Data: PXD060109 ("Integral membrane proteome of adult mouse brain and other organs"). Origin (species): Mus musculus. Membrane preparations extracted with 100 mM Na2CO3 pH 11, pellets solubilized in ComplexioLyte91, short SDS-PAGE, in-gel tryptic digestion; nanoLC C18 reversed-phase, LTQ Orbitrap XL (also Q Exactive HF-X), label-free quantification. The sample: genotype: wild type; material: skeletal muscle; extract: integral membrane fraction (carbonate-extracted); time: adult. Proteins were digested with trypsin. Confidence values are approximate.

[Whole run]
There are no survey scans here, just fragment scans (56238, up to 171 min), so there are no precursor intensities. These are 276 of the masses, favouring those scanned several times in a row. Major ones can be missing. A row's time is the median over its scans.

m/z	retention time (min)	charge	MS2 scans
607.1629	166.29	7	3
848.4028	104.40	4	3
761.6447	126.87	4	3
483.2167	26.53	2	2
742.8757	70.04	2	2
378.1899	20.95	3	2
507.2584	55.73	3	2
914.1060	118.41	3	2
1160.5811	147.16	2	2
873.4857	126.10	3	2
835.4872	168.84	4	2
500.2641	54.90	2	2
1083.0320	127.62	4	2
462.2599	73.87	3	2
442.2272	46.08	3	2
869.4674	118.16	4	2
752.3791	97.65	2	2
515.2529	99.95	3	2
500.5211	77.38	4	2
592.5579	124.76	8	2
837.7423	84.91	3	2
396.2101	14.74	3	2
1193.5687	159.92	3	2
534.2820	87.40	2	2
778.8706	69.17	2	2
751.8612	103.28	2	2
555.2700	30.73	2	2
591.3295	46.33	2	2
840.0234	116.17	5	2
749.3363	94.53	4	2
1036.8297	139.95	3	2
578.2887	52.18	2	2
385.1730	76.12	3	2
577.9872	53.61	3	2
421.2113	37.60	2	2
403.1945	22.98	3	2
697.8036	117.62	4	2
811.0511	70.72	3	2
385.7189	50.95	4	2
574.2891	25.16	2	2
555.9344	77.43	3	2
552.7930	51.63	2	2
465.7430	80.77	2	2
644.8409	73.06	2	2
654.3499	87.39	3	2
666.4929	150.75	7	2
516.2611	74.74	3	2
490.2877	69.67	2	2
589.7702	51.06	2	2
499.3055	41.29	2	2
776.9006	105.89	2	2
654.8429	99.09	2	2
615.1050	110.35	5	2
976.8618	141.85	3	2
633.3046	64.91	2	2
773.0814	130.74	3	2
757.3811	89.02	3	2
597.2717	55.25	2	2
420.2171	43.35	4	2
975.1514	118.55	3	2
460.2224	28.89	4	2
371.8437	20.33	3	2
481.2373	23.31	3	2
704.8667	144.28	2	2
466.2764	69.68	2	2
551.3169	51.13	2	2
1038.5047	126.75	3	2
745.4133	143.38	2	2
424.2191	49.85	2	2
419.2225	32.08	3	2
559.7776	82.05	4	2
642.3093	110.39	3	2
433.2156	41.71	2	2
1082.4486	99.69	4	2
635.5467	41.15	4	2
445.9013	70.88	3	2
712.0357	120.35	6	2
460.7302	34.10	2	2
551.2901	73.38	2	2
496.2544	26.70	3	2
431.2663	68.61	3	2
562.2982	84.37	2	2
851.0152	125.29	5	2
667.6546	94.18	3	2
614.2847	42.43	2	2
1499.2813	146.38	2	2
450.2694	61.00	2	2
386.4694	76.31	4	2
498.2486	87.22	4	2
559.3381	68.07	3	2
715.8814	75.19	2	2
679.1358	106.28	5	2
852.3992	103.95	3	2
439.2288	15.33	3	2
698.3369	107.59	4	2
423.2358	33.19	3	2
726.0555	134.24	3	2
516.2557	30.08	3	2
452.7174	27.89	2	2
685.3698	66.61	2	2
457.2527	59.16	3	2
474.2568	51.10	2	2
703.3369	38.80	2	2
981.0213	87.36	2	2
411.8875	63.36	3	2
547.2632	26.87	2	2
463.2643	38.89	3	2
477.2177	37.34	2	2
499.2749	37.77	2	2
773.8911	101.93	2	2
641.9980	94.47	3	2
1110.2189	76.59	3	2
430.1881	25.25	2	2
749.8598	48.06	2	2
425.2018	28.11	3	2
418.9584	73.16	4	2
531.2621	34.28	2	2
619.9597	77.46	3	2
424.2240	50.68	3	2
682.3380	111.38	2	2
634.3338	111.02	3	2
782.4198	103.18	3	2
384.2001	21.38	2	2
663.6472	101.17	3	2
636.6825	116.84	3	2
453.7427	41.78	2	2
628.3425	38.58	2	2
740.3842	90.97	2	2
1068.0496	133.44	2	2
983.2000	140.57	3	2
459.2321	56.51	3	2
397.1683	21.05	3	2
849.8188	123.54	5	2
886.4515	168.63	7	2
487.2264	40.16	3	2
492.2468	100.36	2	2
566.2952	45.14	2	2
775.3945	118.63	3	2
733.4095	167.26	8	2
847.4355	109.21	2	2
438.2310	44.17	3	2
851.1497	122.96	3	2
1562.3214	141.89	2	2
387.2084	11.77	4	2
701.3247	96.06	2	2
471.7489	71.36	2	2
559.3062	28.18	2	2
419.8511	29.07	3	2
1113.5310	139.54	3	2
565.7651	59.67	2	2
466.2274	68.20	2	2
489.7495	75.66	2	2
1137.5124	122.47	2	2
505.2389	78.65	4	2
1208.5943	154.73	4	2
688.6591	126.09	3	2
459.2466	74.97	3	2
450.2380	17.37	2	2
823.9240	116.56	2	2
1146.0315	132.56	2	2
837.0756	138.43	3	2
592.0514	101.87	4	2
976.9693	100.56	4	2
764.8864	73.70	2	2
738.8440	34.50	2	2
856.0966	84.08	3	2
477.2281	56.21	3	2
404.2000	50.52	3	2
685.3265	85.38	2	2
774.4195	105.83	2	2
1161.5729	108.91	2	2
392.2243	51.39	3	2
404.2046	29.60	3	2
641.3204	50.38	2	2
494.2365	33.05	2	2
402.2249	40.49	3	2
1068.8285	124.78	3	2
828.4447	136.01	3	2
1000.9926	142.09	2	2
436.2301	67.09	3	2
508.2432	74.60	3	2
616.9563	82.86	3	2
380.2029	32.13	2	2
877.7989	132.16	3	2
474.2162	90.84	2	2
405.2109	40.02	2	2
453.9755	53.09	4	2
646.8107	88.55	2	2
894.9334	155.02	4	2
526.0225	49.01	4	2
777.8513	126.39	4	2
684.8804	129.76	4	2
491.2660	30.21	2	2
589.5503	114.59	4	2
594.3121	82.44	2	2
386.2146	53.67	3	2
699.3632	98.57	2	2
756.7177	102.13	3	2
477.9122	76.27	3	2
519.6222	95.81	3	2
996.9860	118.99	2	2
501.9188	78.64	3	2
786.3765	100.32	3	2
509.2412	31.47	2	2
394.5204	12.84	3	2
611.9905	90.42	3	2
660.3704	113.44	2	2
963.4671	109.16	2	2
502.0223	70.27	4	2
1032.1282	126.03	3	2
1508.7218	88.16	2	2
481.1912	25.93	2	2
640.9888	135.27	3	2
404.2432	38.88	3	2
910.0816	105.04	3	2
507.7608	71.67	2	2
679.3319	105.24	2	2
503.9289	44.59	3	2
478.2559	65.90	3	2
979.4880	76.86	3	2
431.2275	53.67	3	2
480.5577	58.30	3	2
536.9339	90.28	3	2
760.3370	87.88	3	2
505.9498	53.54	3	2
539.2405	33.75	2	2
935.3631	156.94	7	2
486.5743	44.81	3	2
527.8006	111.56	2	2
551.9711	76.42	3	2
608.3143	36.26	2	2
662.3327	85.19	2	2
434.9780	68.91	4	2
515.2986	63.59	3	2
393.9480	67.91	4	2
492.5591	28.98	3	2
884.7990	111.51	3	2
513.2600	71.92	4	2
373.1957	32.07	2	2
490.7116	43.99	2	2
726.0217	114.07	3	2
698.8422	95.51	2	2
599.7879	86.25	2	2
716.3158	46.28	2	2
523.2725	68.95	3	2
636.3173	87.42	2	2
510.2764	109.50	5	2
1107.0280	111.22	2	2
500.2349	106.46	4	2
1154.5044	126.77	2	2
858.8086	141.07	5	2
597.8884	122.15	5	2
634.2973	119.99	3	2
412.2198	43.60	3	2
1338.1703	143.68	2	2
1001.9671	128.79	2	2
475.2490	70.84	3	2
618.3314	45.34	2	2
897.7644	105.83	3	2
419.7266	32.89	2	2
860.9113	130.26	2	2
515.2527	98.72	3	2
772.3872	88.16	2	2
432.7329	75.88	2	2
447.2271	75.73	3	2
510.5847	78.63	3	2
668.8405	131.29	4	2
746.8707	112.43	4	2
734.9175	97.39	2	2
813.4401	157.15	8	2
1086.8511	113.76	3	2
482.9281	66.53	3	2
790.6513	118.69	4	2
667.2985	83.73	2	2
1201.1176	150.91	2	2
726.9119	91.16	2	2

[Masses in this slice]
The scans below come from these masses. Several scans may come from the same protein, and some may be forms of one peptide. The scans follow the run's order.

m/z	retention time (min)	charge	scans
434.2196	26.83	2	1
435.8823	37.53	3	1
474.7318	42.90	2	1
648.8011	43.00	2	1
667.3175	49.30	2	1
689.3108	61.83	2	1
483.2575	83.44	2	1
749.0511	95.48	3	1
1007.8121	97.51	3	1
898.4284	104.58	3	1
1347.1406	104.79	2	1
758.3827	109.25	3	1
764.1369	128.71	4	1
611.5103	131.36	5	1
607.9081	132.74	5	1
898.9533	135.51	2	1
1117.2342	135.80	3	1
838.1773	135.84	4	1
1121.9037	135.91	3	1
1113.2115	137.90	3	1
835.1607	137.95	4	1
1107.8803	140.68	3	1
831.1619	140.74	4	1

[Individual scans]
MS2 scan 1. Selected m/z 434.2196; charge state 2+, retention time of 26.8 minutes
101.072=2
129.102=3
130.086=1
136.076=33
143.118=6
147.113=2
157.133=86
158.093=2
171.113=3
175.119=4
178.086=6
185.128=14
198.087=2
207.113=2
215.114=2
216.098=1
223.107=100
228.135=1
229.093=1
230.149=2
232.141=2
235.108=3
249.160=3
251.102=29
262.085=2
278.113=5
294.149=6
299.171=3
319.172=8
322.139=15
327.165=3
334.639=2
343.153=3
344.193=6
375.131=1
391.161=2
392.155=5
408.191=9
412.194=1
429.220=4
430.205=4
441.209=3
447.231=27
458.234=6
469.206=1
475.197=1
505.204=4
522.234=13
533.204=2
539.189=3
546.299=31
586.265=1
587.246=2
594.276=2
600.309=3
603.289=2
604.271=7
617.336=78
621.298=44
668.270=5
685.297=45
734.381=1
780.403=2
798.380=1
Fragment matches: y1 175.119, y2 232.141, y3 319.172, y4 447.231, y5 546.299, y6 617.336, y7 780.403, b2 251.102, b3 322.139, y1-NH3 158.093, y2-NH3 215.114, y4-H2O 429.220, y4-NH3 430.205, y6-NH3 600.309, a2 223.107, internal AV-CO 143.118, internal AV 171.113, internal QS-H2O 198.087, internal YA-CO 207.113, internal QS 216.098, internal VQ 228.135, internal YA 235.108, internal AVQ 299.171, immonium Q 101.072, immonium Y 136.076
Proposed peptide: SYAVQSGR [99%]
From: Ryanodine receptor 1 (Ryr1, E9PZQ0)
Probable co-eluting peptide: AIYNNM[Oxidation]K (2+, m/z 435.21): y1 147.113, b2 185.128, y2 294.149, y3 408.191, y4 522.234, y5 685.297, y6 798.380

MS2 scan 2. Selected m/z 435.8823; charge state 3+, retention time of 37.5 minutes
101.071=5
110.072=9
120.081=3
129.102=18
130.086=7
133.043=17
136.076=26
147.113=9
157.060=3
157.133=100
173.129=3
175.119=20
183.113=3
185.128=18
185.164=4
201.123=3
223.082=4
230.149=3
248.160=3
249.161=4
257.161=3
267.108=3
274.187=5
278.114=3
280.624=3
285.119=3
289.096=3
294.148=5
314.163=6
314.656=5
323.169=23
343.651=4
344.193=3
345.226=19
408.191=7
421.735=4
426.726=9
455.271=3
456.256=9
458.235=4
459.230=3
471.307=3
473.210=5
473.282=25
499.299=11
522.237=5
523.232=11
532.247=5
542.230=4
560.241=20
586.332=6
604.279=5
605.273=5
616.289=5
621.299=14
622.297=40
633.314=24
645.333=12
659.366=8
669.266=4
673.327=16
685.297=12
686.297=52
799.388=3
Fragment matches: y1 175.119, y2 274.187, y3 345.226, y4 473.282, y5 633.314, b4 473.210, b5 560.241, b5 2+ 280.624, b6 673.327, y2-NH3 257.161, y4-H2O 455.271, y4-NH3 456.256, y5-NH3 616.289, b5-H2O 542.230, a5 532.247, a6 645.333, immonium Q 101.071, immonium C(cam) 133.043
Proposed peptide: SNRDSLC[Carbamidomethyl]QAVR [99%]
From: Ryanodine receptor 1 (Ryr1, E9PZQ0)

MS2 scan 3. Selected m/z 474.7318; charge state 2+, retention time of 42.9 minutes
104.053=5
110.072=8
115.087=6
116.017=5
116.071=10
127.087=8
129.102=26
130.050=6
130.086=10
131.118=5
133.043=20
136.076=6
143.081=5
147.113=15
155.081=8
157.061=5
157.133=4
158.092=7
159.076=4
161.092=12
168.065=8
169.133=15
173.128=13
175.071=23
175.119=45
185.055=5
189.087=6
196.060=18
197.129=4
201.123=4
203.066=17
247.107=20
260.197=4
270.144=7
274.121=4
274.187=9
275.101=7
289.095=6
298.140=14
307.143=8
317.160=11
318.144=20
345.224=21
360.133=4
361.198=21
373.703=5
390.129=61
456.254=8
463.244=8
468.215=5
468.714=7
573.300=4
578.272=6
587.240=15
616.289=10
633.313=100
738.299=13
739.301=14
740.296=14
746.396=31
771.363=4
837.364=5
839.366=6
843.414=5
Relative to scan 2, the neutral mass is about 357.18 Da lighter. Shared peaks include that scan's y1, y2, y3 and y5. Shifted by that mass: scan 2's b5 to 203.066 (b2 here).
Fragment matches: y1 175.119, y2 274.187, y3 345.224, y5 633.313, y5 2+ 317.160, y6 746.396, y6 2+ 373.703, b2 203.066, y1-NH3 158.092, y4-NH3 456.254, y5-NH3 616.289, b2-H2O 185.055, b3-H2O 298.140, a2 175.071, internal C[Carbamidomethyl]QA 360.133, immonium C(cam) 133.043
Proposed peptide: DSLC[Carbamidomethyl]QAVR [95%]
From: Ryanodine receptor 1 (Ryr1, E9PZQ0)
Probable co-eluting peptide: TSIRDPC[Carbamidomethyl]AGPVC[Carbamidomethyl]DC[Carbamidomethyl]KR (4+, m/z 473.72): b2 189.087, y3 463.244, b5 573.300, y4 578.272, y5 738.299, y6 837.364

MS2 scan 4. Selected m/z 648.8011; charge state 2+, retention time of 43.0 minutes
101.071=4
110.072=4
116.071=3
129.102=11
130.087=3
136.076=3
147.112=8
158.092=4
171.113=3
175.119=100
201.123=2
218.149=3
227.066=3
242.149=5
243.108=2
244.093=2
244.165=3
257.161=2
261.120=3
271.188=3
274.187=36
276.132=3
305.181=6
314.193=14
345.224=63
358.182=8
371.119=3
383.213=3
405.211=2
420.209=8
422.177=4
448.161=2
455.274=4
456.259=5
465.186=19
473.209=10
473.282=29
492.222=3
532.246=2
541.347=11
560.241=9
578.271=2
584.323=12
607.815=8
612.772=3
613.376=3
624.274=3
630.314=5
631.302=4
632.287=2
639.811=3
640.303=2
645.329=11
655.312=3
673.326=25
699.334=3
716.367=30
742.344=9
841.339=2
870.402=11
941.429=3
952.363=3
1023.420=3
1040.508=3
Relative to scan 2, the neutral mass is about 9.04 Da lighter. The peaks in common include scan 2's b4, b5, b6, y1, y2, y3 and y4. Shifted by that mass: scan 2's y5 to 624.274.
Fragment matches: y1 175.119, y2 274.187, y3 345.224, y4 473.282, y5 624.274, b3 358.182, b4 473.209, b5 560.241, b6 673.326, b9 1023.420, y1-NH3 158.092, y2-NH3 257.161, y4-H2O 455.274, y4-NH3 456.259, b6-H2O 655.312, a5 532.246, a6 645.329, internal AV 171.113, internal SL 201.123, immonium Q 101.071
Proposed peptide: SNRDSLC[Trioxidation]QAVR [90%]
From: Ryanodine receptor 1 (Ryr1, E9PZQ0)

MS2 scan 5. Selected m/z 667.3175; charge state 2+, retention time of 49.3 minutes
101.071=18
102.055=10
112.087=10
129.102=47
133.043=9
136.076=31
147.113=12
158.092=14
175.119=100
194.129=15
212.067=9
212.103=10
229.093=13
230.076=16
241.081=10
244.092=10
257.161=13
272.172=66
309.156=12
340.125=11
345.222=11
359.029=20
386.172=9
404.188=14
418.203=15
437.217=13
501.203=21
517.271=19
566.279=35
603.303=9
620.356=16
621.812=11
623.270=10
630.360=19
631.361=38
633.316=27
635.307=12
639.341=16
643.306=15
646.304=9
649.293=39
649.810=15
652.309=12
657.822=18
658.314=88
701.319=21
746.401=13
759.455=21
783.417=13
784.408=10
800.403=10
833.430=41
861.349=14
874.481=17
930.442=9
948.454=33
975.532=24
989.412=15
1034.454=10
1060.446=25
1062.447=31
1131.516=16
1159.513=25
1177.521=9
Relative to scan 2, the neutral mass is about 28.00 Da heavier. The peaks in common include that scan's y1, y3 and y5. Moved by the same mass: that scan's b4 to 501.203, b6 to 701.319.
Fragment matches: y1 175.119, y3 345.222, y5 633.316, y6 746.401, y7 833.430, y8 948.454, b2 230.076, b3 386.172, b4 501.203, b6 701.319, b7 861.349, b8 989.412, b9 1060.446, b10 1159.513, y1-NH3 158.092, y2-NH3 257.161, y8-H2O 930.442, b2-H2O 212.067, a10 1131.516, prec-H2O 2+ 658.314, immonium Q 101.071, immonium R-NH3 112.087, immonium C(cam) 133.043
Proposed peptide: [Formyl]-SNRDSLC[Carbamidomethyl]QAVR [55%] or S[Formyl]NRDSLC[Carbamidomethyl]QAVR [30%]
The peaks do not settle the modification site.
From: Ryanodine receptor 1 (Ryr1, E9PZQ0)

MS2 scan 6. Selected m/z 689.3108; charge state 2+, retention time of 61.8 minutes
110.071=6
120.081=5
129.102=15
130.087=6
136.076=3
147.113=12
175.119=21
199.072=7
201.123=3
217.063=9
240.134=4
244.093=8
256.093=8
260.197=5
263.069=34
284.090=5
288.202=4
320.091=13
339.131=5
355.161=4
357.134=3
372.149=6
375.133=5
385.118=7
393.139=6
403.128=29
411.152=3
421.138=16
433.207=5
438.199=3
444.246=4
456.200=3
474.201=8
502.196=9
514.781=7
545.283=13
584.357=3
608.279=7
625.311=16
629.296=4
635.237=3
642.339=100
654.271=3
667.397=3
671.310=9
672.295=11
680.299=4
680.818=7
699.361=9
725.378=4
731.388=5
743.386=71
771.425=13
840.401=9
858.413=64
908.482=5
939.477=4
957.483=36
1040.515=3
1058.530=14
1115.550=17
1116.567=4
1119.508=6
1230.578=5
Fragment matches: y1 175.119, y2 288.202, y4 545.283, y5 642.339, y6 743.386, y7 858.413, y8 957.483, y9 1058.530, y10 1115.550, y11 1230.578, b2 263.069, b3 320.091, b4 421.138, b6 635.237, y5-NH3 625.311, y6-H2O 725.378, y7-H2O 840.401, y8-H2O 939.477, y9-H2O 1040.515, b2-CH4SO 199.072, b3-CH4SO 256.093, b4-H2O 403.128, b5-H2O 502.196, prec-H2O 2+ 680.299, internal TV 201.123
Proposed peptide: M[Oxidation]DGTVDTPPC[Carbamidomethyl]LR [99%]
From: Ryanodine receptor 1 (Ryr1, E9PZQ0)

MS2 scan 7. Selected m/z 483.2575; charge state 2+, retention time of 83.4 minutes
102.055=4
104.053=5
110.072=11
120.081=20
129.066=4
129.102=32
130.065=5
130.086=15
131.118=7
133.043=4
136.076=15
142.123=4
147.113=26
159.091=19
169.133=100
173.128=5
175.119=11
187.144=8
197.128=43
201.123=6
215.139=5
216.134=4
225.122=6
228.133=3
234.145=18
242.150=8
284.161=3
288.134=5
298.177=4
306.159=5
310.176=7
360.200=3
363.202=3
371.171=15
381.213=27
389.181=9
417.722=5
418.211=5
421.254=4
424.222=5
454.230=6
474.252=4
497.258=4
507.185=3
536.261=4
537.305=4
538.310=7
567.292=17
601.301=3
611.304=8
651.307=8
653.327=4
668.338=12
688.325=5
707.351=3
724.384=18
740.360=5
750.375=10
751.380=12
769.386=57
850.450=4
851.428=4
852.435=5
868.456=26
Fragment matches: y1 147.113, y2 234.145, y3 381.213, y4 567.292, y5 668.338, y6 769.386, y7 868.456, b2 197.128, b3 298.177, y1-H2O 129.102, y1-NH3 130.086, y2-H2O 216.134, y3-H2O 363.202, y5-NH3 651.307, y6-H2O 751.380, y7-H2O 850.450, y7-NH3 851.428, a2 169.133, prec-H2O 2+ 474.252, internal VT-CO 173.128, internal VT 201.123, internal TW 288.134, internal TTW-H2O 371.171, internal TTW 389.181, immonium F 120.081, immonium W 159.091
Proposed peptide: PVTTWFSK [99%]
From: Ryanodine receptor 1 (Ryr1, E9PZQ0)

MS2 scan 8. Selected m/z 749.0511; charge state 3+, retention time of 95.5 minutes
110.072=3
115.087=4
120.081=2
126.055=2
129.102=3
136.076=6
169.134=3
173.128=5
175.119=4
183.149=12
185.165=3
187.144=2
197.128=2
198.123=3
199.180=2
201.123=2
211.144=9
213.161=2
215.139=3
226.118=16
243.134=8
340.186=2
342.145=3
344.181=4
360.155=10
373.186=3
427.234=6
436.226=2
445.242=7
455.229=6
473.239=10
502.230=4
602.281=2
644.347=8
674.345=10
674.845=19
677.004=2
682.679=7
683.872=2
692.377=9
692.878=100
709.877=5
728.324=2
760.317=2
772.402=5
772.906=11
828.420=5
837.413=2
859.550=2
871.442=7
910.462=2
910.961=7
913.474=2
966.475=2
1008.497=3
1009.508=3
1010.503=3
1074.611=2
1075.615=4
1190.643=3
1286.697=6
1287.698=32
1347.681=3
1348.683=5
Fragment matches: y1 175.119, y7 871.442, y7 2+ 436.226, y8 1008.497, y11 1347.681, y11 2+ 674.345, y13 2+ 772.402, y15 2+ 910.462, b2 201.123, y14-NH3 2+ 828.420, a2 173.128, immonium H 110.072, immonium F 120.081, immonium Y 136.076, y8 M+1 1009.508, y8 M+2 1010.503, y11 M+1 1348.683
Proposed peptide: SLPQFEPVPLEHPHYEVAR [90%]
From: Ryanodine receptor 1 (Ryr1, E9PZQ0)

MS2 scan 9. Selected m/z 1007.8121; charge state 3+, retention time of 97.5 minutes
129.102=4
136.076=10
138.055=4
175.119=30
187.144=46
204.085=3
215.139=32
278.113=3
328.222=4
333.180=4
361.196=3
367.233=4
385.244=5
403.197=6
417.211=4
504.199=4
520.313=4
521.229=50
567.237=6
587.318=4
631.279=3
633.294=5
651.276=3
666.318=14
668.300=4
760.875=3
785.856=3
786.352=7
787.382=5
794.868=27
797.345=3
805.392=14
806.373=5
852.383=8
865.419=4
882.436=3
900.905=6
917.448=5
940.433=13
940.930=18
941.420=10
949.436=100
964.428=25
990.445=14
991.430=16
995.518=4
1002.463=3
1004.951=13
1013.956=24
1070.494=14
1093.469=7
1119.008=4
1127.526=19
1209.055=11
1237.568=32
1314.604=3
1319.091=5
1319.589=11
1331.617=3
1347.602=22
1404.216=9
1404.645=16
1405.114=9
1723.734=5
Fragment matches: y1 175.119, y7 805.392, y7 2+ 403.197, y12 1331.617, y12 2+ 666.318, y14 2+ 794.868, y15 2+ 852.383, y16 2+ 900.905, y17 2+ 949.436, y18 2+ 1013.956, y19 2+ 1070.494, y20 2+ 1127.526, y21 2+ 1209.055, y22 2+ 1237.568, y23 2+ 1319.091, y24 2+ 1347.602, b2 215.139, b3 328.222, b4 385.244, b8 882.436, b9 995.518, y7-H2O 787.382, y9-NH3 1002.463, y12-NH3 1314.604, y14-H2O 2+ 785.856, y14-NH3 2+ 786.352, y17-H2O 2+ 940.433, y17-NH3 2+ 940.930, y18-H2O 2+ 1004.951, y20-NH3 2+ 1119.008, b4-H2O 367.233, b6-H2O 587.318, a2 187.144, internal YN 278.113, internal PPDQE 567.237, immonium Y 136.076, y23 2+ M+1 1319.589
Proposed peptide: TLLGYGYNIEPPDQEPSQVDSQSRGDR [99%]
From: Ryanodine receptor 1 (Ryr1, E9PZQ0)

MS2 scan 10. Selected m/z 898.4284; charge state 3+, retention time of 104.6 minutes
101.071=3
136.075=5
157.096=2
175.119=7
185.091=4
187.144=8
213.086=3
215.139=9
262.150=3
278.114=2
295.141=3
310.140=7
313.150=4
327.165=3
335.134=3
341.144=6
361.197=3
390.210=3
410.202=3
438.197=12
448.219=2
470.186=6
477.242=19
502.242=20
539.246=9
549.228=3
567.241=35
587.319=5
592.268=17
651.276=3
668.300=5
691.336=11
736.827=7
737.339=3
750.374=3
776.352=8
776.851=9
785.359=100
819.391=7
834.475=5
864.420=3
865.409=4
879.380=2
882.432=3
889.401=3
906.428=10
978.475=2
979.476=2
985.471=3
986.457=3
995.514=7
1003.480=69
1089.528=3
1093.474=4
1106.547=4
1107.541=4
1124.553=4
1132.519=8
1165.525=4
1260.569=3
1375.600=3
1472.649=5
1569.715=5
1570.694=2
Relative to scan 9, this peptide measures about 328.15 Da lighter. The peaks in common include that scan's b2, b8, b9 and y1. Shifted by that mass, divided by the ion's charge: scan 9's y7 to 477.242 (y4 here), y12 to 1003.480 (y9 here), y12 2+ to 502.242 (y9 2+ here), y16 2+ to 736.827 (y13 2+ here), y17 2+ to 785.359 (y14 2+ here).
Fragment matches: y1 175.119, y2 262.150, y3 390.210, y4 477.242, y5 592.268, y6 691.336, y7 819.391, y7 2+ 410.202, y8 906.428, y9 1003.480, y9 2+ 502.242, y10 1132.519, y11 1260.569, y12 1375.600, y13 1472.649, y13 2+ 736.827, y14 1569.715, y14 2+ 785.359, b2 215.139, b8 882.432, b9 995.514, b10 1124.553, y8-NH3 889.401, y9-H2O 985.471, y9-NH3 986.457, y14-H2O 2+ 776.352, y14-NH3 2+ 776.851, b6-H2O 587.319, b7-H2O 750.374, b8-H2O 864.420, b8-NH3 865.409, b9-NH3 978.475, b10-H2O 1106.547, b10-NH3 1107.541, a2 187.144, internal PS-CO 157.096, internal PS 185.091, internal PD 213.086, internal YN 278.114, internal PSQ-H2O 295.141, internal PPD 310.140, internal PSQ 313.150, internal GYN 335.134, internal PDQ 341.144, internal PPDQ 438.197, internal GYNI 448.219, internal PDQE 470.186, internal PPDQE 567.241, immonium Q 101.071, immonium Y 136.075, b9-NH3 M+1 979.476
Proposed peptide: TLLGYGYNIEPPDQEPSQVDSQSR [99%]
From: Ryanodine receptor 1 (Ryr1, E9PZQ0)

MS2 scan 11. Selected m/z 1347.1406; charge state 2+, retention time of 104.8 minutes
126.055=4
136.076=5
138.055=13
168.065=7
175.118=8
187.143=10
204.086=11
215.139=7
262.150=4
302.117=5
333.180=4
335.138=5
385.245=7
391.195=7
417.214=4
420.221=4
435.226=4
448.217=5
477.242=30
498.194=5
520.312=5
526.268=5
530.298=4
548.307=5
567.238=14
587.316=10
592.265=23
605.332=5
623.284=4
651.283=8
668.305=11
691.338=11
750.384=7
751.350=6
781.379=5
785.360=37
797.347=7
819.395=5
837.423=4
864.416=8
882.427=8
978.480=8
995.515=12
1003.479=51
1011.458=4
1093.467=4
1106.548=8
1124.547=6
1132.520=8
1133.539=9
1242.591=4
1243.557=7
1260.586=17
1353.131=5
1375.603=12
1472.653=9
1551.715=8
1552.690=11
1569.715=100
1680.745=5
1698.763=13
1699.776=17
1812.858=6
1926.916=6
The same neutral mass as scan 10, in a different charge state and at about the same time. The peaks in common include that scan's y7, y9, y10, y11, y12, y13, y14 and y14 2+.
Fragment matches: y1 175.118, y2 262.150, y4 477.242, y5 592.265, y6 691.338, y7 819.395, y9 1003.479, y10 1132.520, y11 1260.586, y12 1375.603, y13 1472.653, y14 1569.715, y14 2+ 785.360, y15 1698.763, b2 215.139, b4 385.245, b5 548.307, b6 605.332, b8 882.427, b9 995.515, b10 1124.547, y11-H2O 1242.591, y11-NH3 1243.557, y14-H2O 1551.715, y14-NH3 1552.690, y15-H2O 1680.745, b5-H2O 530.298, b6-H2O 587.316, b7-H2O 750.384, b8-H2O 864.416, b9-NH3 978.480, b10-H2O 1106.548, a2 187.143, a5 520.312, internal YNI 391.195, internal GYNI 448.217, internal YGYN 498.194, internal PPDQE 567.238, immonium Y 136.076, y15 M+1 1699.776
Proposed peptide: TLLGYGYNIEPPDQEPSQVDSQSR [99%]
From: Ryanodine receptor 1 (Ryr1, E9PZQ0)

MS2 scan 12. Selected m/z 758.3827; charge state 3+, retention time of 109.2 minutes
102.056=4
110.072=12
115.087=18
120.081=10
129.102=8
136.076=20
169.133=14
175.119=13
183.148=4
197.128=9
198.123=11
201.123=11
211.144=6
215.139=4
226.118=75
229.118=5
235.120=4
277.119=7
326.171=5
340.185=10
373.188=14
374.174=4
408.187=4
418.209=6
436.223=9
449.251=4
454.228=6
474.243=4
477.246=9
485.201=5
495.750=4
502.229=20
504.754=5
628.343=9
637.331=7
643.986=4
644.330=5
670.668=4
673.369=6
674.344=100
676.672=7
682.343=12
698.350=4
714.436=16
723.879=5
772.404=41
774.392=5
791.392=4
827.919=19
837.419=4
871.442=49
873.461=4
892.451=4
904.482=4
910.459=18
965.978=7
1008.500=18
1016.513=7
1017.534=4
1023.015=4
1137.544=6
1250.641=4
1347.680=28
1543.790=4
Relative to scan 8, this peptide measures about 27.99 Da heavier. The peaks in common include scan 8's y1, y7, y7 2+, y8, y11, y11 2+, y13 2+ and y15 2+. Moved by the same mass: that scan's b2 to 229.118.
Fragment matches: y1 175.119, y5 637.331, y6 774.392, y7 871.442, y7 2+ 436.223, y8 1008.500, y8 2+ 504.754, y9 1137.544, y11 1347.680, y11 2+ 674.344, y12 2+ 723.879, y13 1543.790, y13 2+ 772.404, y15 2+ 910.459, y17 2+ 1023.015, y17 3+ 682.343, b2 229.118, b3 326.171, b4 454.228, y8-H2O 2+ 495.750, y14-H2O 2+ 827.919, y16-NH3 2+ 965.978, a2 201.123, internal PV-CO 169.133, internal LP-CO 183.148, internal PV 197.128, internal PQ-CO 198.123, internal LP 211.144, internal PQ 226.118, internal HP 235.120, internal FE 277.119, internal PLE 340.185, internal PQF 373.188, internal PLEH 477.246, internal PQFE 502.229, internal PVPLEH 673.369, internal PQFEPV 698.350, immonium E 102.056, immonium H 110.072, immonium F 120.081, immonium Y 136.076
Proposed peptide: [Formyl]-SLPQFEPVPLEHPHYEVAR [70%] or S[Formyl]LPQFEPVPLEHPHYEVAR [20%]
The peaks do not settle the modification site.
From: Ryanodine receptor 1 (Ryr1, E9PZQ0)

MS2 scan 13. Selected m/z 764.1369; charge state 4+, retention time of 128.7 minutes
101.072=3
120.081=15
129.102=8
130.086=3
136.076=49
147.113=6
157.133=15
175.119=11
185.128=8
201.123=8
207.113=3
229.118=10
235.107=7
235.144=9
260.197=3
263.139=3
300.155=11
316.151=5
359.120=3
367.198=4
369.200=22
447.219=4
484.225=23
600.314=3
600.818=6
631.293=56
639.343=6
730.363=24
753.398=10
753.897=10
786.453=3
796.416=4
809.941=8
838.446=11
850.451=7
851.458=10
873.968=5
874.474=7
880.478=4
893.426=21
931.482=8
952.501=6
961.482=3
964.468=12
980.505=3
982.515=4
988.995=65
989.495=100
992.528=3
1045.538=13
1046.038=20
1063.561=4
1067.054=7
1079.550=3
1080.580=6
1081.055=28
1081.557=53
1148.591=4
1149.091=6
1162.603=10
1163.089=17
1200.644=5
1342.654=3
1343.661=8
Fragment matches: y1 175.119, y3 369.200, y4 484.225, y5 631.293, y5 2+ 316.151, y6 730.363, y7 893.426, y7 2+ 447.219, y8 964.468, b7 796.416, b11 2+ 639.343, b13 2+ 753.398, b14 2+ 809.941, b15 2+ 838.446, b16 2+ 873.968, b17 2+ 931.482, b18 2+ 988.995, b19 2+ 1045.538, b20 2+ 1081.055, a2 129.102, internal LA-CO 157.133, internal LA 185.128, internal VE-CO 201.123, internal AY-CO 207.113, internal VE 229.118, internal AY 235.107, internal YV-CO 235.144, internal YV 263.139, internal ELG 300.155, internal GADD 359.120, immonium F 120.081, immonium Y 136.076, b13 2+ M+1 753.897, b16 2+ M+1 874.474, b18 2+ M+1 989.495, b19 2+ M+1 1046.038, b20 2+ M+1 1081.557
Proposed peptide: VGWARPELRPDVELGADDLAYVFN[Deamidated]GHR [99%]
From: Ryanodine receptor 1 (Ryr1, E9PZQ0)

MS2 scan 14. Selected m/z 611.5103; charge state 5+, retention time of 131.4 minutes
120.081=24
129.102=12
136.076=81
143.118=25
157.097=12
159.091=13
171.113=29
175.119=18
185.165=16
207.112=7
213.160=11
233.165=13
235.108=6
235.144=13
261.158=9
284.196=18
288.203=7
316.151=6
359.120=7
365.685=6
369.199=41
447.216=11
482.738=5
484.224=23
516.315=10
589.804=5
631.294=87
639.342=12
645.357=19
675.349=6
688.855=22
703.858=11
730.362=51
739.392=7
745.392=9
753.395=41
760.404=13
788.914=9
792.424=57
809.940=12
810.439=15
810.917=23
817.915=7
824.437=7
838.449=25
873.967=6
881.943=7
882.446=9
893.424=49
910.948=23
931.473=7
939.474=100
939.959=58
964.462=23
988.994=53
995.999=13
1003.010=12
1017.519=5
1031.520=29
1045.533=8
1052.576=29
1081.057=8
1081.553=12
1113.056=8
The same neutral mass as scan 13, in a different charge state, but 3 min later. Recurring here: that scan's y3, y4, y5, y5 2+, y6, y7, y7 2+ and y8.
Fragment matches: y1 175.119, y3 369.199, y4 484.224, y5 631.294, y5 2+ 316.151, y6 730.362, y6 2+ 365.685, y7 893.424, y7 2+ 447.216, y8 964.462, y8 2+ 482.738, b2 157.097, b11 2+ 639.342, b13 2+ 753.395, b14 2+ 809.940, b15 2+ 838.449, b16 2+ 873.967, b17 2+ 931.473, b18 2+ 988.994, b19 2+ 1045.533, b20 2+ 1081.057, a2 129.102, internal LG-CO 143.118, internal LG 171.113, internal AY-CO 207.112, internal AY 235.108, internal GADD 359.120, immonium F 120.081, immonium Y 136.076, immonium W 159.091, b14 2+ M+1 810.439, b20 2+ M+1 1081.553
Proposed peptide: VGWARPELRPDVELGADDLAYVFN[Deamidated]GHR [98%]
From: Ryanodine receptor 1 (Ryr1, E9PZQ0)

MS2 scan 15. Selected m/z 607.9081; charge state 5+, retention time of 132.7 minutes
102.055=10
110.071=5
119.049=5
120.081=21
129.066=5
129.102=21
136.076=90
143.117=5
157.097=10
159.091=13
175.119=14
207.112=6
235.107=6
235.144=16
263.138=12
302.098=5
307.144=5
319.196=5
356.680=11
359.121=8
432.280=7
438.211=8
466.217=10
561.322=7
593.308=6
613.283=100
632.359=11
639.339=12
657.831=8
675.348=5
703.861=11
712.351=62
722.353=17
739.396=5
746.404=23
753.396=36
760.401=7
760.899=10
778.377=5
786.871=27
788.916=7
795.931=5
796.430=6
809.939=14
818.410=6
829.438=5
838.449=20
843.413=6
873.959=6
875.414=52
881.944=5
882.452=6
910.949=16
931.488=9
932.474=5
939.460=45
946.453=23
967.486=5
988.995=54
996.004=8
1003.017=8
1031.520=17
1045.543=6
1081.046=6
Relative to scan 14, the neutral mass is about 18.01 Da lighter. The peaks in common include scan 14's b13 2+, b14 2+, b15 2+, b17 2+, b18 2+, b19 2+, b20 2+ and y1. Shifted by that mass, divided by the ion's charge: that scan's y4 to 466.217, y5 to 613.283, y5 2+ to 307.144, y6 to 712.351, y6 2+ to 356.680.
Fragment matches: y1 175.119, y4 466.217, y5 613.283, y5 2+ 307.144, y6 712.351, y6 2+ 356.680, y7 875.414, y7 2+ 438.211, y8 946.453, b2 157.097, b11 2+ 639.339, b13 2+ 753.396, b14 2+ 809.939, b15 2+ 838.449, b17 2+ 931.488, b18 2+ 988.995, b19 2+ 1045.543, b20 2+ 1081.046, b15-H2O 2+ 829.438, a2 129.102, internal GA 129.066, internal AY-CO 207.112, internal AY 235.107, internal YV-CO 235.144, internal YV 263.138, internal ADD 302.098, internal GADD 359.121, immonium E 102.055, immonium H 110.071, immonium F 120.081, immonium Y 136.076, immonium W 159.091
Proposed peptide: VGWARPELRPDVELGADDLAYVFN[Ammonia-loss]GHR [70%]
From: Ryanodine receptor 1 (Ryr1, E9PZQ0), if the peptide is right

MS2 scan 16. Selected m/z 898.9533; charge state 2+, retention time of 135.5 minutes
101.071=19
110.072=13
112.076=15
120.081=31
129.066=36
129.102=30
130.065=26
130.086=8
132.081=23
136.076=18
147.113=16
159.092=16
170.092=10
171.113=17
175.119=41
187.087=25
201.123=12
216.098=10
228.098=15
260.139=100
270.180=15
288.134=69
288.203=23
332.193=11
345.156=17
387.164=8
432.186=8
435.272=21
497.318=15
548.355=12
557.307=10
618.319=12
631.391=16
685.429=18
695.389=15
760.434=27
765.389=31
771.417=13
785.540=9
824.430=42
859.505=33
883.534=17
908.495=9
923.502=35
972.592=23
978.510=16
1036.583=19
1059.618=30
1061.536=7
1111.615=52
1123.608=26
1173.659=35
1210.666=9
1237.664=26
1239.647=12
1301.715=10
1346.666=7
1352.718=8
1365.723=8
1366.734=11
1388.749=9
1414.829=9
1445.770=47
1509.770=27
Fragment matches: y1 175.119, y2 288.203, y3 435.272, y4 548.355, y5 695.389, y6 824.430, y7 923.502, y8 1036.583, y9 1123.608, y10 1237.664, y11 1365.723, y13 1509.770, b2 288.134, b3 345.156, b4 432.186, y5-CH4SO 631.391, y6-CH4SO 760.434, y7-CH4SO 859.505, y8-CH4SO 972.592, y9-CH4SO 1059.618, y10-CH4SO 1173.659, y11-CH4SO 1301.715, y12-CH4SO 1388.749, y13-CH4SO 1445.770, a2 260.139, internal GSQN 387.164, immonium Q 101.071, immonium F 120.081, immonium W 159.092, y11 M+1 1366.734
Proposed peptide: TWGSQNSLVEM[Oxidation]LFLR [99%]
From: Ryanodine receptor 1 (Ryr1, E9PZQ0)

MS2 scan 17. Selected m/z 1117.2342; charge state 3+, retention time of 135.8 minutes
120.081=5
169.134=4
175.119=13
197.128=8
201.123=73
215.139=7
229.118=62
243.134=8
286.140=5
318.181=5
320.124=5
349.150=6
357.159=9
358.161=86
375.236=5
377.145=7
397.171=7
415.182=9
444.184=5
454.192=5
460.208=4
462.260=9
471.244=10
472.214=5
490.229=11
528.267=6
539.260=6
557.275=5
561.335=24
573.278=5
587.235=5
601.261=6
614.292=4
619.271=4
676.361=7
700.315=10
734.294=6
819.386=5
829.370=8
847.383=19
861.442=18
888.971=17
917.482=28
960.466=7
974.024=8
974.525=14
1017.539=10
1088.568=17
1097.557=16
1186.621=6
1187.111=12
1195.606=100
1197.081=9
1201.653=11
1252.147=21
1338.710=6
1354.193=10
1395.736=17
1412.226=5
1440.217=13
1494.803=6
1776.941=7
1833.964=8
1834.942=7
Fragment matches: y1 175.119, y3 375.236, y5 561.335, y6 676.361, y8 861.442, y9 974.525, y10 1088.568, y11 1201.653, y12 1338.710, y13 1395.736, y14 1494.803, y17 1776.941, y17 2+ 888.971, y18 1833.964, y18 2+ 917.482, y19 2+ 974.024, y20 2+ 1017.539, y21 2+ 1097.557, y23 2+ 1195.606, y24 2+ 1252.147, y26 2+ 1354.193, y28 2+ 1440.217, b2 229.118, b3 358.161, b4 471.244, b5 528.267, b7 700.315, b8 847.383, b9 960.466, y23-NH3 2+ 1187.111, b8-H2O 829.370, a2 201.123, a8 819.386, internal PV-CO 169.134, internal PV 197.128, internal IE-CO 215.139, internal IE 243.134, internal IGD 286.140, internal GFL 318.181, internal DGF 320.124, internal PVC[Carbamidomethyl] 357.159, internal GDGF 377.145, internal EIGD 415.182, internal PVC[Carbamidomethyl]SL 557.275, internal PVC[Carbamidomethyl]SLG 614.292, immonium F 120.081
Proposed peptide: DIEIGDGFLPVC[Carbamidomethyl]SLGPGQVGHLNLGQDVSSLR [99%]
From: Ryanodine receptor 1 (Ryr1, E9PZQ0)

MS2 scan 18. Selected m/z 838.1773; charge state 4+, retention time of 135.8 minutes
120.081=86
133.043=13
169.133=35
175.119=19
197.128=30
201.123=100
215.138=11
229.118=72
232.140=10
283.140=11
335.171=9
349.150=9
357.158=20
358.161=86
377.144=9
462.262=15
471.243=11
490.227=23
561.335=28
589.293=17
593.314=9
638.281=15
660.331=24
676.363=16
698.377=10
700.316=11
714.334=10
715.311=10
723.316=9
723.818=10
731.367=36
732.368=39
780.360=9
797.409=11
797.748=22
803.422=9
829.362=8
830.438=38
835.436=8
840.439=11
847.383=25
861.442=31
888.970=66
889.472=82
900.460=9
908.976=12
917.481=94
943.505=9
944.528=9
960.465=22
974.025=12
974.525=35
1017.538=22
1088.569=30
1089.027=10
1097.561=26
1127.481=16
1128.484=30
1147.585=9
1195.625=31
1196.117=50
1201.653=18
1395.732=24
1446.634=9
The same neutral mass as scan 17, at another charge and at about the same time. Shared peaks include that scan's y11, y13, y17 2+, y18 2+, y19 2+, y20 2+, y21 2+ and y23 2+.
Fragment matches: y1 175.119, y4 462.262, y5 561.335, y6 676.363, y8 861.442, y9 974.525, y10 1088.569, y11 1201.653, y13 1395.732, y13 2+ 698.377, y16 2+ 840.439, y17 2+ 888.970, y18 2+ 917.481, y19 2+ 974.025, y20 2+ 1017.538, y21 2+ 1097.561, y23 2+ 1195.625, y23 3+ 797.409, b2 229.118, b3 358.161, b4 471.243, b7 700.316, b8 847.383, b9 960.465, y15-NH3 2+ 803.422, y18-NH3 2+ 908.976, a2 201.123, internal PV-CO 169.133, internal PV 197.128, internal PGQ 283.140, internal PVC[Carbamidomethyl] 357.158, internal GDGF 377.144, immonium F 120.081, immonium C(cam) 133.043, y23 3+ M+1 797.748, y17 2+ M+1 889.472, y23 2+ M+1 1196.117
Proposed peptide: DIEIGDGFLPVC[Carbamidomethyl]SLGPGQVGHLNLGQDVSSLR [99%]
From: Ryanodine receptor 1 (Ryr1, E9PZQ0)

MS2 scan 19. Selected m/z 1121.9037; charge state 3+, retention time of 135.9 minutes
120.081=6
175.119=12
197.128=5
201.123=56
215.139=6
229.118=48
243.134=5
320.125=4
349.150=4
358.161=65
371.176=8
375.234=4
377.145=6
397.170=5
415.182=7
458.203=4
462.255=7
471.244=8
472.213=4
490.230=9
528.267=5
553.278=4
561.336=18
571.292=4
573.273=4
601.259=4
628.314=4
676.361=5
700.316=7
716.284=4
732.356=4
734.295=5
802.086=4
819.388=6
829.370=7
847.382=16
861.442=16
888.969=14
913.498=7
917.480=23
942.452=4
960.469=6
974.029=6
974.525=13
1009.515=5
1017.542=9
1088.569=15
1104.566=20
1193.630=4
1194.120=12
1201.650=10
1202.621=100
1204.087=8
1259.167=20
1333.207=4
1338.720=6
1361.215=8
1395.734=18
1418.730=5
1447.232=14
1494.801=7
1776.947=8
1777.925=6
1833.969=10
Compared with scan 17, this peptide measures about 14.01 Da heavier. Shared peaks include scan 17's y13, y14, y17, y17 2+, y18, y18 2+, y19 2+ and y20 2+. Moved by the same mass, divided by the ion's charge: scan 17's y21 2+ to 1104.566, y23 2+ to 1202.621, y24 2+ to 1259.167, y26 2+ to 1361.215, y28 2+ to 1447.232.
Fragment matches: y1 175.119, y3 375.234, y5 561.336, y6 676.361, y8 861.442, y9 974.525, y10 1088.569, y11 1201.650, y12 1338.720, y13 1395.734, y14 1494.801, y17 1776.947, y17 2+ 888.969, y18 1833.969, y18 2+ 917.480, y19 2+ 974.029, y20 2+ 1017.542, y21 2+ 1104.566, y23 2+ 1202.621, y24 2+ 1259.167, y26 2+ 1361.215, y27 2+ 1418.730, y28 2+ 1447.232, b2 229.118, b3 358.161, b4 471.244, b5 528.267, b7 700.316, b8 847.382, b9 960.469, y23-H2O 2+ 1193.630, y23-NH3 2+ 1194.120, b8-H2O 829.370, b9-H2O 942.452, a2 201.123, a8 819.388, internal PV 197.128, internal IE-CO 215.139, internal IE 243.134, internal DGF 320.125, internal PVC[Propionamide] 371.176, internal GDGF 377.145, internal EIGD 415.182, internal PVC[Propionamide]S 458.203, internal PVC[Propionamide]SL 571.292, internal PVC[Propionamide]SLG 628.314, immonium F 120.081
Proposed peptide: DIEIGDGFLPVC[Propionamide]SLGPGQVGHLNLGQDVSSLR [90%]
From: Ryanodine receptor 1 (Ryr1, E9PZQ0)

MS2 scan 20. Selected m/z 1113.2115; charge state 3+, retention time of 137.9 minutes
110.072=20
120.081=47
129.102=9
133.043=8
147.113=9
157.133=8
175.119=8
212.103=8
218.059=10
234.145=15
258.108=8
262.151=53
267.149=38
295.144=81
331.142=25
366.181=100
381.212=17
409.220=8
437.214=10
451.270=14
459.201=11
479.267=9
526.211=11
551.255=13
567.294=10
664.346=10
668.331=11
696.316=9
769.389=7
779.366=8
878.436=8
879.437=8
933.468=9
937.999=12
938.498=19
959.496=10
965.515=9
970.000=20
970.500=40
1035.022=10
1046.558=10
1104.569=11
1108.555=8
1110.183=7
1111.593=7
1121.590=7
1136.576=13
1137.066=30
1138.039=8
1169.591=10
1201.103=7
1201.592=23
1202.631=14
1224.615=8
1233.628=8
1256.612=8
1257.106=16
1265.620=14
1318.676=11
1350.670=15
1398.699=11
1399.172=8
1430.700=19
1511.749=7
Compared with scan 7, this peptide measures about 2372.11 Da heavier. Shared peaks include that scan's y1, y2, y3, y4, y5 and y6.
Fragment matches: y1 147.113, y2 234.145, y3 381.212, y4 567.294, y5 668.331, y6 769.389, y8 965.515, y16 2+ 970.000, y19 2+ 1136.576, y20 2+ 1201.103, b2 295.144, b3 366.181, b4 479.267, b6 696.316, y1-H2O 129.102, y9-NH3 1104.569, y16-CH4SO 2+ 937.999, y21-NH3 2+ 1256.612, a2 267.149, a4 451.270, internal C[Carbamidomethyl]G 218.059, internal QE 258.108, internal IC[Carbamidomethyl]G 331.142, internal C[Carbamidomethyl]GLQ 459.201, immonium F 120.081, immonium C(cam) 133.043, y16-CH4SO 2+ M+1 938.498, y16 2+ M+1 970.500, y21-NH3 2+ M+1 1257.106
Proposed peptide: FFAIC[Carbamidomethyl]GLQEGFEPFAINM[Oxidation]QRPVTTWFSK [99%]
From: Ryanodine receptor 1 (Ryr1, E9PZQ0)

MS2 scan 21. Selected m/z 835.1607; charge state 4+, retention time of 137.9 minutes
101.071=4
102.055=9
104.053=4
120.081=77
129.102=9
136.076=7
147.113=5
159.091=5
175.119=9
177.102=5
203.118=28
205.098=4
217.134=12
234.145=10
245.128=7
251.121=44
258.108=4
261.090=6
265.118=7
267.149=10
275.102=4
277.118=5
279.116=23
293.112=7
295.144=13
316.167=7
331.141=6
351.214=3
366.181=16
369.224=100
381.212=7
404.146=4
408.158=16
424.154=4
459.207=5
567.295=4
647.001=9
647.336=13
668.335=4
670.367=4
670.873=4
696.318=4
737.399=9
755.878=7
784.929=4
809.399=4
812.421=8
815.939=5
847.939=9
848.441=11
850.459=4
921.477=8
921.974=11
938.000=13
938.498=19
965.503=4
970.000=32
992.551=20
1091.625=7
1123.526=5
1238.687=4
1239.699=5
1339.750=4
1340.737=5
The same neutral mass as scan 20, at another charge and at about the same time. Shared peaks include that scan's b6, y1, y2, y3, y4, y5, y8 and y16 2+.
Fragment matches: y1 147.113, y2 234.145, y3 381.212, y4 567.295, y5 668.335, y8 965.503, y12 2+ 755.878, y13 2+ 812.421, y14 2+ 847.939, y15 2+ 921.477, y16 2+ 970.000, y16 3+ 647.001, b2 295.144, b3 366.181, b6 696.318, b7 809.399, b10 1123.526, y1-H2O 129.102, y14-CH4SO 2+ 815.939, y16-CH4SO 2+ 938.000, a2 267.149, internal PFA 316.167, internal IC[Carbamidomethyl]G 331.141, immonium Q 101.071, immonium E 102.055, immonium M 104.053, immonium F 120.081, immonium W 159.091, y16 3+ M+1 647.336, y14 2+ M+1 848.441, y15 2+ M+1 921.974, y16-CH4SO 2+ M+1 938.498
Proposed peptide: FFAIC[Carbamidomethyl]GLQEGFEPFAINM[Oxidation]QRPVTTWFSK [99%]
From: Ryanodine receptor 1 (Ryr1, E9PZQ0)

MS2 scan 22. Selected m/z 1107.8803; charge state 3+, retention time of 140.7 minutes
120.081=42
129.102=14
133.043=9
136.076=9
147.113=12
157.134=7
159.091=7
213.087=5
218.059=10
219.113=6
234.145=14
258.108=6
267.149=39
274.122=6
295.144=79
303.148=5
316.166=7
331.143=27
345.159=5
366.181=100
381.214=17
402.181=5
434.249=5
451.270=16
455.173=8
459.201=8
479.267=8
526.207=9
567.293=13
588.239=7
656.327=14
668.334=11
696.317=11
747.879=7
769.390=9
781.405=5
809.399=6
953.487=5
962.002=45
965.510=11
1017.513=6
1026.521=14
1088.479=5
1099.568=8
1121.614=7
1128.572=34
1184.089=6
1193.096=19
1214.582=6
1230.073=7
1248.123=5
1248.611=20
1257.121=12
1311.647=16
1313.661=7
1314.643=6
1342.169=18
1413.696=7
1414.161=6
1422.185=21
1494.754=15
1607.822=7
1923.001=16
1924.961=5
Compared with scan 20, this peptide measures about 15.99 Da lighter. The peaks in common include scan 20's b6, y1, y2, y3, y4, y5, y6 and y8. Shifted by that mass, divided by the ion's charge: that scan's y16 2+ to 962.002, y19 2+ to 1128.572, y20 2+ to 1193.096.
Fragment matches: y1 147.113, y2 234.145, y3 381.214, y4 567.293, y5 668.334, y6 769.390, y8 965.510, y9 1121.614, y12 1494.754, y12 2+ 747.879, y13 1607.822, y16 1923.001, y16 2+ 962.002, y17 2+ 1026.521, y19 2+ 1128.572, y20 2+ 1193.096, y21 2+ 1257.121, y22 2+ 1313.661, y23 2+ 1342.169, y24 2+ 1422.185, b2 295.144, b3 366.181, b4 479.267, b6 696.317, b7 809.399, y1-H2O 129.102, y16-NH3 2+ 953.487, y17-H2O 2+ 1017.513, y20-H2O 2+ 1184.089, y21-H2O 2+ 1248.123, y21-NH3 2+ 1248.611, a2 267.149, a4 451.270, a7 781.405, internal C[Carbamidomethyl]G 218.059, internal FA 219.113, internal QE 258.108, internal IC[Carbamidomethyl] 274.122, internal PFA 316.166, internal IC[Carbamidomethyl]G 331.143, internal AIC[Carbamidomethyl] 345.159, internal AIC[Carbamidomethyl]G 402.181, internal C[Carbamidomethyl]GLQ 459.201, immonium F 120.081, immonium C(cam) 133.043, immonium W 159.091
Proposed peptide: FFAIC[Carbamidomethyl]GLQEGFEPFAINMQRPVTTWFSK [99%]
From: Ryanodine receptor 1 (Ryr1, E9PZQ0)

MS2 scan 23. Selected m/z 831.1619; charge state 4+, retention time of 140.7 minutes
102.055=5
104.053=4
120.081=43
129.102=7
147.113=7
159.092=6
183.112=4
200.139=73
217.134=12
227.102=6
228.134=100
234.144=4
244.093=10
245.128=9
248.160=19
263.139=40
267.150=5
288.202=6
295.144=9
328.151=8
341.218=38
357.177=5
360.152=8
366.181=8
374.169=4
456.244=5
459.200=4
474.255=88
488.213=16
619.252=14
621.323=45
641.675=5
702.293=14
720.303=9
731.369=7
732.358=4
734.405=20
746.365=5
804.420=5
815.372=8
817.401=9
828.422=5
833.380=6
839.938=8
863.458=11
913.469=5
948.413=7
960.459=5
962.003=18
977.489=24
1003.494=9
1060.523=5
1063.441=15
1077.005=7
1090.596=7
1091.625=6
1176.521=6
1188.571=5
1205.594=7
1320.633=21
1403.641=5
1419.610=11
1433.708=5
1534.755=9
The same neutral mass as scan 22, in a different charge state and at about the same time. Shared peaks include scan 22's b2, b3, y1, y2 and y16 2+.
Fragment matches: y1 147.113, y2 234.144, y13 2+ 804.420, y14 2+ 839.938, y15 2+ 913.469, y16 2+ 962.003, y16 3+ 641.675, b2 295.144, b3 366.181, y1-H2O 129.102, y8-H2O 2+ 474.255, a2 267.150, internal FEP 374.169, internal C[Carbamidomethyl]GLQ 459.200, immonium E 102.055, immonium M 104.053, immonium F 120.081, immonium W 159.092
Proposed peptide: FFAIC[Carbamidomethyl]GLQEGFEPFAINMQRPVTTWFSK [90%]
From: Ryanodine receptor 1 (Ryr1, E9PZQ0)
Probable co-eluting peptide: NIIPFDQMTIDDLNEIFPETK (3+, m/z 831.74): b2 228.134, y2 248.160, b3 341.218, y5 621.323, y6 734.405, b7 828.422, y8 977.489, y11 1320.633, b12 1403.641, y12 1433.708, y13 1534.755

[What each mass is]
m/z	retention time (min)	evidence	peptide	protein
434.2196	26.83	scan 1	SYAVQSGR	Ryr1
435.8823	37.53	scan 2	SNRDSLC[Carbamidomethyl]QAVR	Ryr1
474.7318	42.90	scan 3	DSLC[Carbamidomethyl]QAVR	Ryr1
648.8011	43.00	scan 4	SNRDSLC[Trioxidation]QAVR	Ryr1
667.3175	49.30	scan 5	[Formyl]-SNRDSLC[Carbamidomethyl]QAVR (site uncertain)	Ryr1
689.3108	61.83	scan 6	M[Oxidation]DGTVDTPPC[Carbamidomethyl]LR	Ryr1
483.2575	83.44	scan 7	PVTTWFSK	Ryr1
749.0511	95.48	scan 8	SLPQFEPVPLEHPHYEVAR	Ryr1
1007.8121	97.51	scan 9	TLLGYGYNIEPPDQEPSQVDSQSRGDR	Ryr1
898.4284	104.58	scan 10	TLLGYGYNIEPPDQEPSQVDSQSR	Ryr1
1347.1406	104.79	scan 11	TLLGYGYNIEPPDQEPSQVDSQSR	Ryr1
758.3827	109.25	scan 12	[Formyl]-SLPQFEPVPLEHPHYEVAR (site uncertain)	Ryr1
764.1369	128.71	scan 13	VGWARPELRPDVELGADDLAYVFN[Deamidated]GHR	Ryr1
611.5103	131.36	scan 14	VGWARPELRPDVELGADDLAYVFN[Deamidated]GHR	Ryr1
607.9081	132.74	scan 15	VGWARPELRPDVELGADDLAYVFN[Ammonia-loss]GHR (uncertain)	Ryr1, if the peptide is right
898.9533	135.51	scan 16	TWGSQNSLVEM[Oxidation]LFLR	Ryr1
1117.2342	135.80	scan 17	DIEIGDGFLPVC[Carbamidomethyl]SLGPGQVGHLNLGQDVSSLR	Ryr1
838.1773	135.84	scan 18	DIEIGDGFLPVC[Carbamidomethyl]SLGPGQVGHLNLGQDVSSLR	Ryr1
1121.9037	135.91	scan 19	DIEIGDGFLPVC[Propionamide]SLGPGQVGHLNLGQDVSSLR	Ryr1
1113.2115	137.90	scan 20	FFAIC[Carbamidomethyl]GLQEGFEPFAINM[Oxidation]QRPVTTWFSK	Ryr1
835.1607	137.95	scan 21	FFAIC[Carbamidomethyl]GLQEGFEPFAINM[Oxidation]QRPVTTWFSK	Ryr1
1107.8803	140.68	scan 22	FFAIC[Carbamidomethyl]GLQEGFEPFAINMQRPVTTWFSK	Ryr1
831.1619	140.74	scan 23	FFAIC[Carbamidomethyl]GLQEGFEPFAINMQRPVTTWFSK	Ryr1

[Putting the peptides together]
- Scans 1, 2, 3, 4, 5, 6, 7, 8, 9, 10, 11, 12, 13, 14, 16, 17, 18, 19, 20, 21, 22 and 23: 12 peptides of Ryanodine receptor 1 (Ryr1, E9PZQ0). These scans cover residues 1035-1072, 1081-1088, 1103-1129, 1182-1272 and 1277-1291 of its 5035 residues. Scan 15 may belong here too.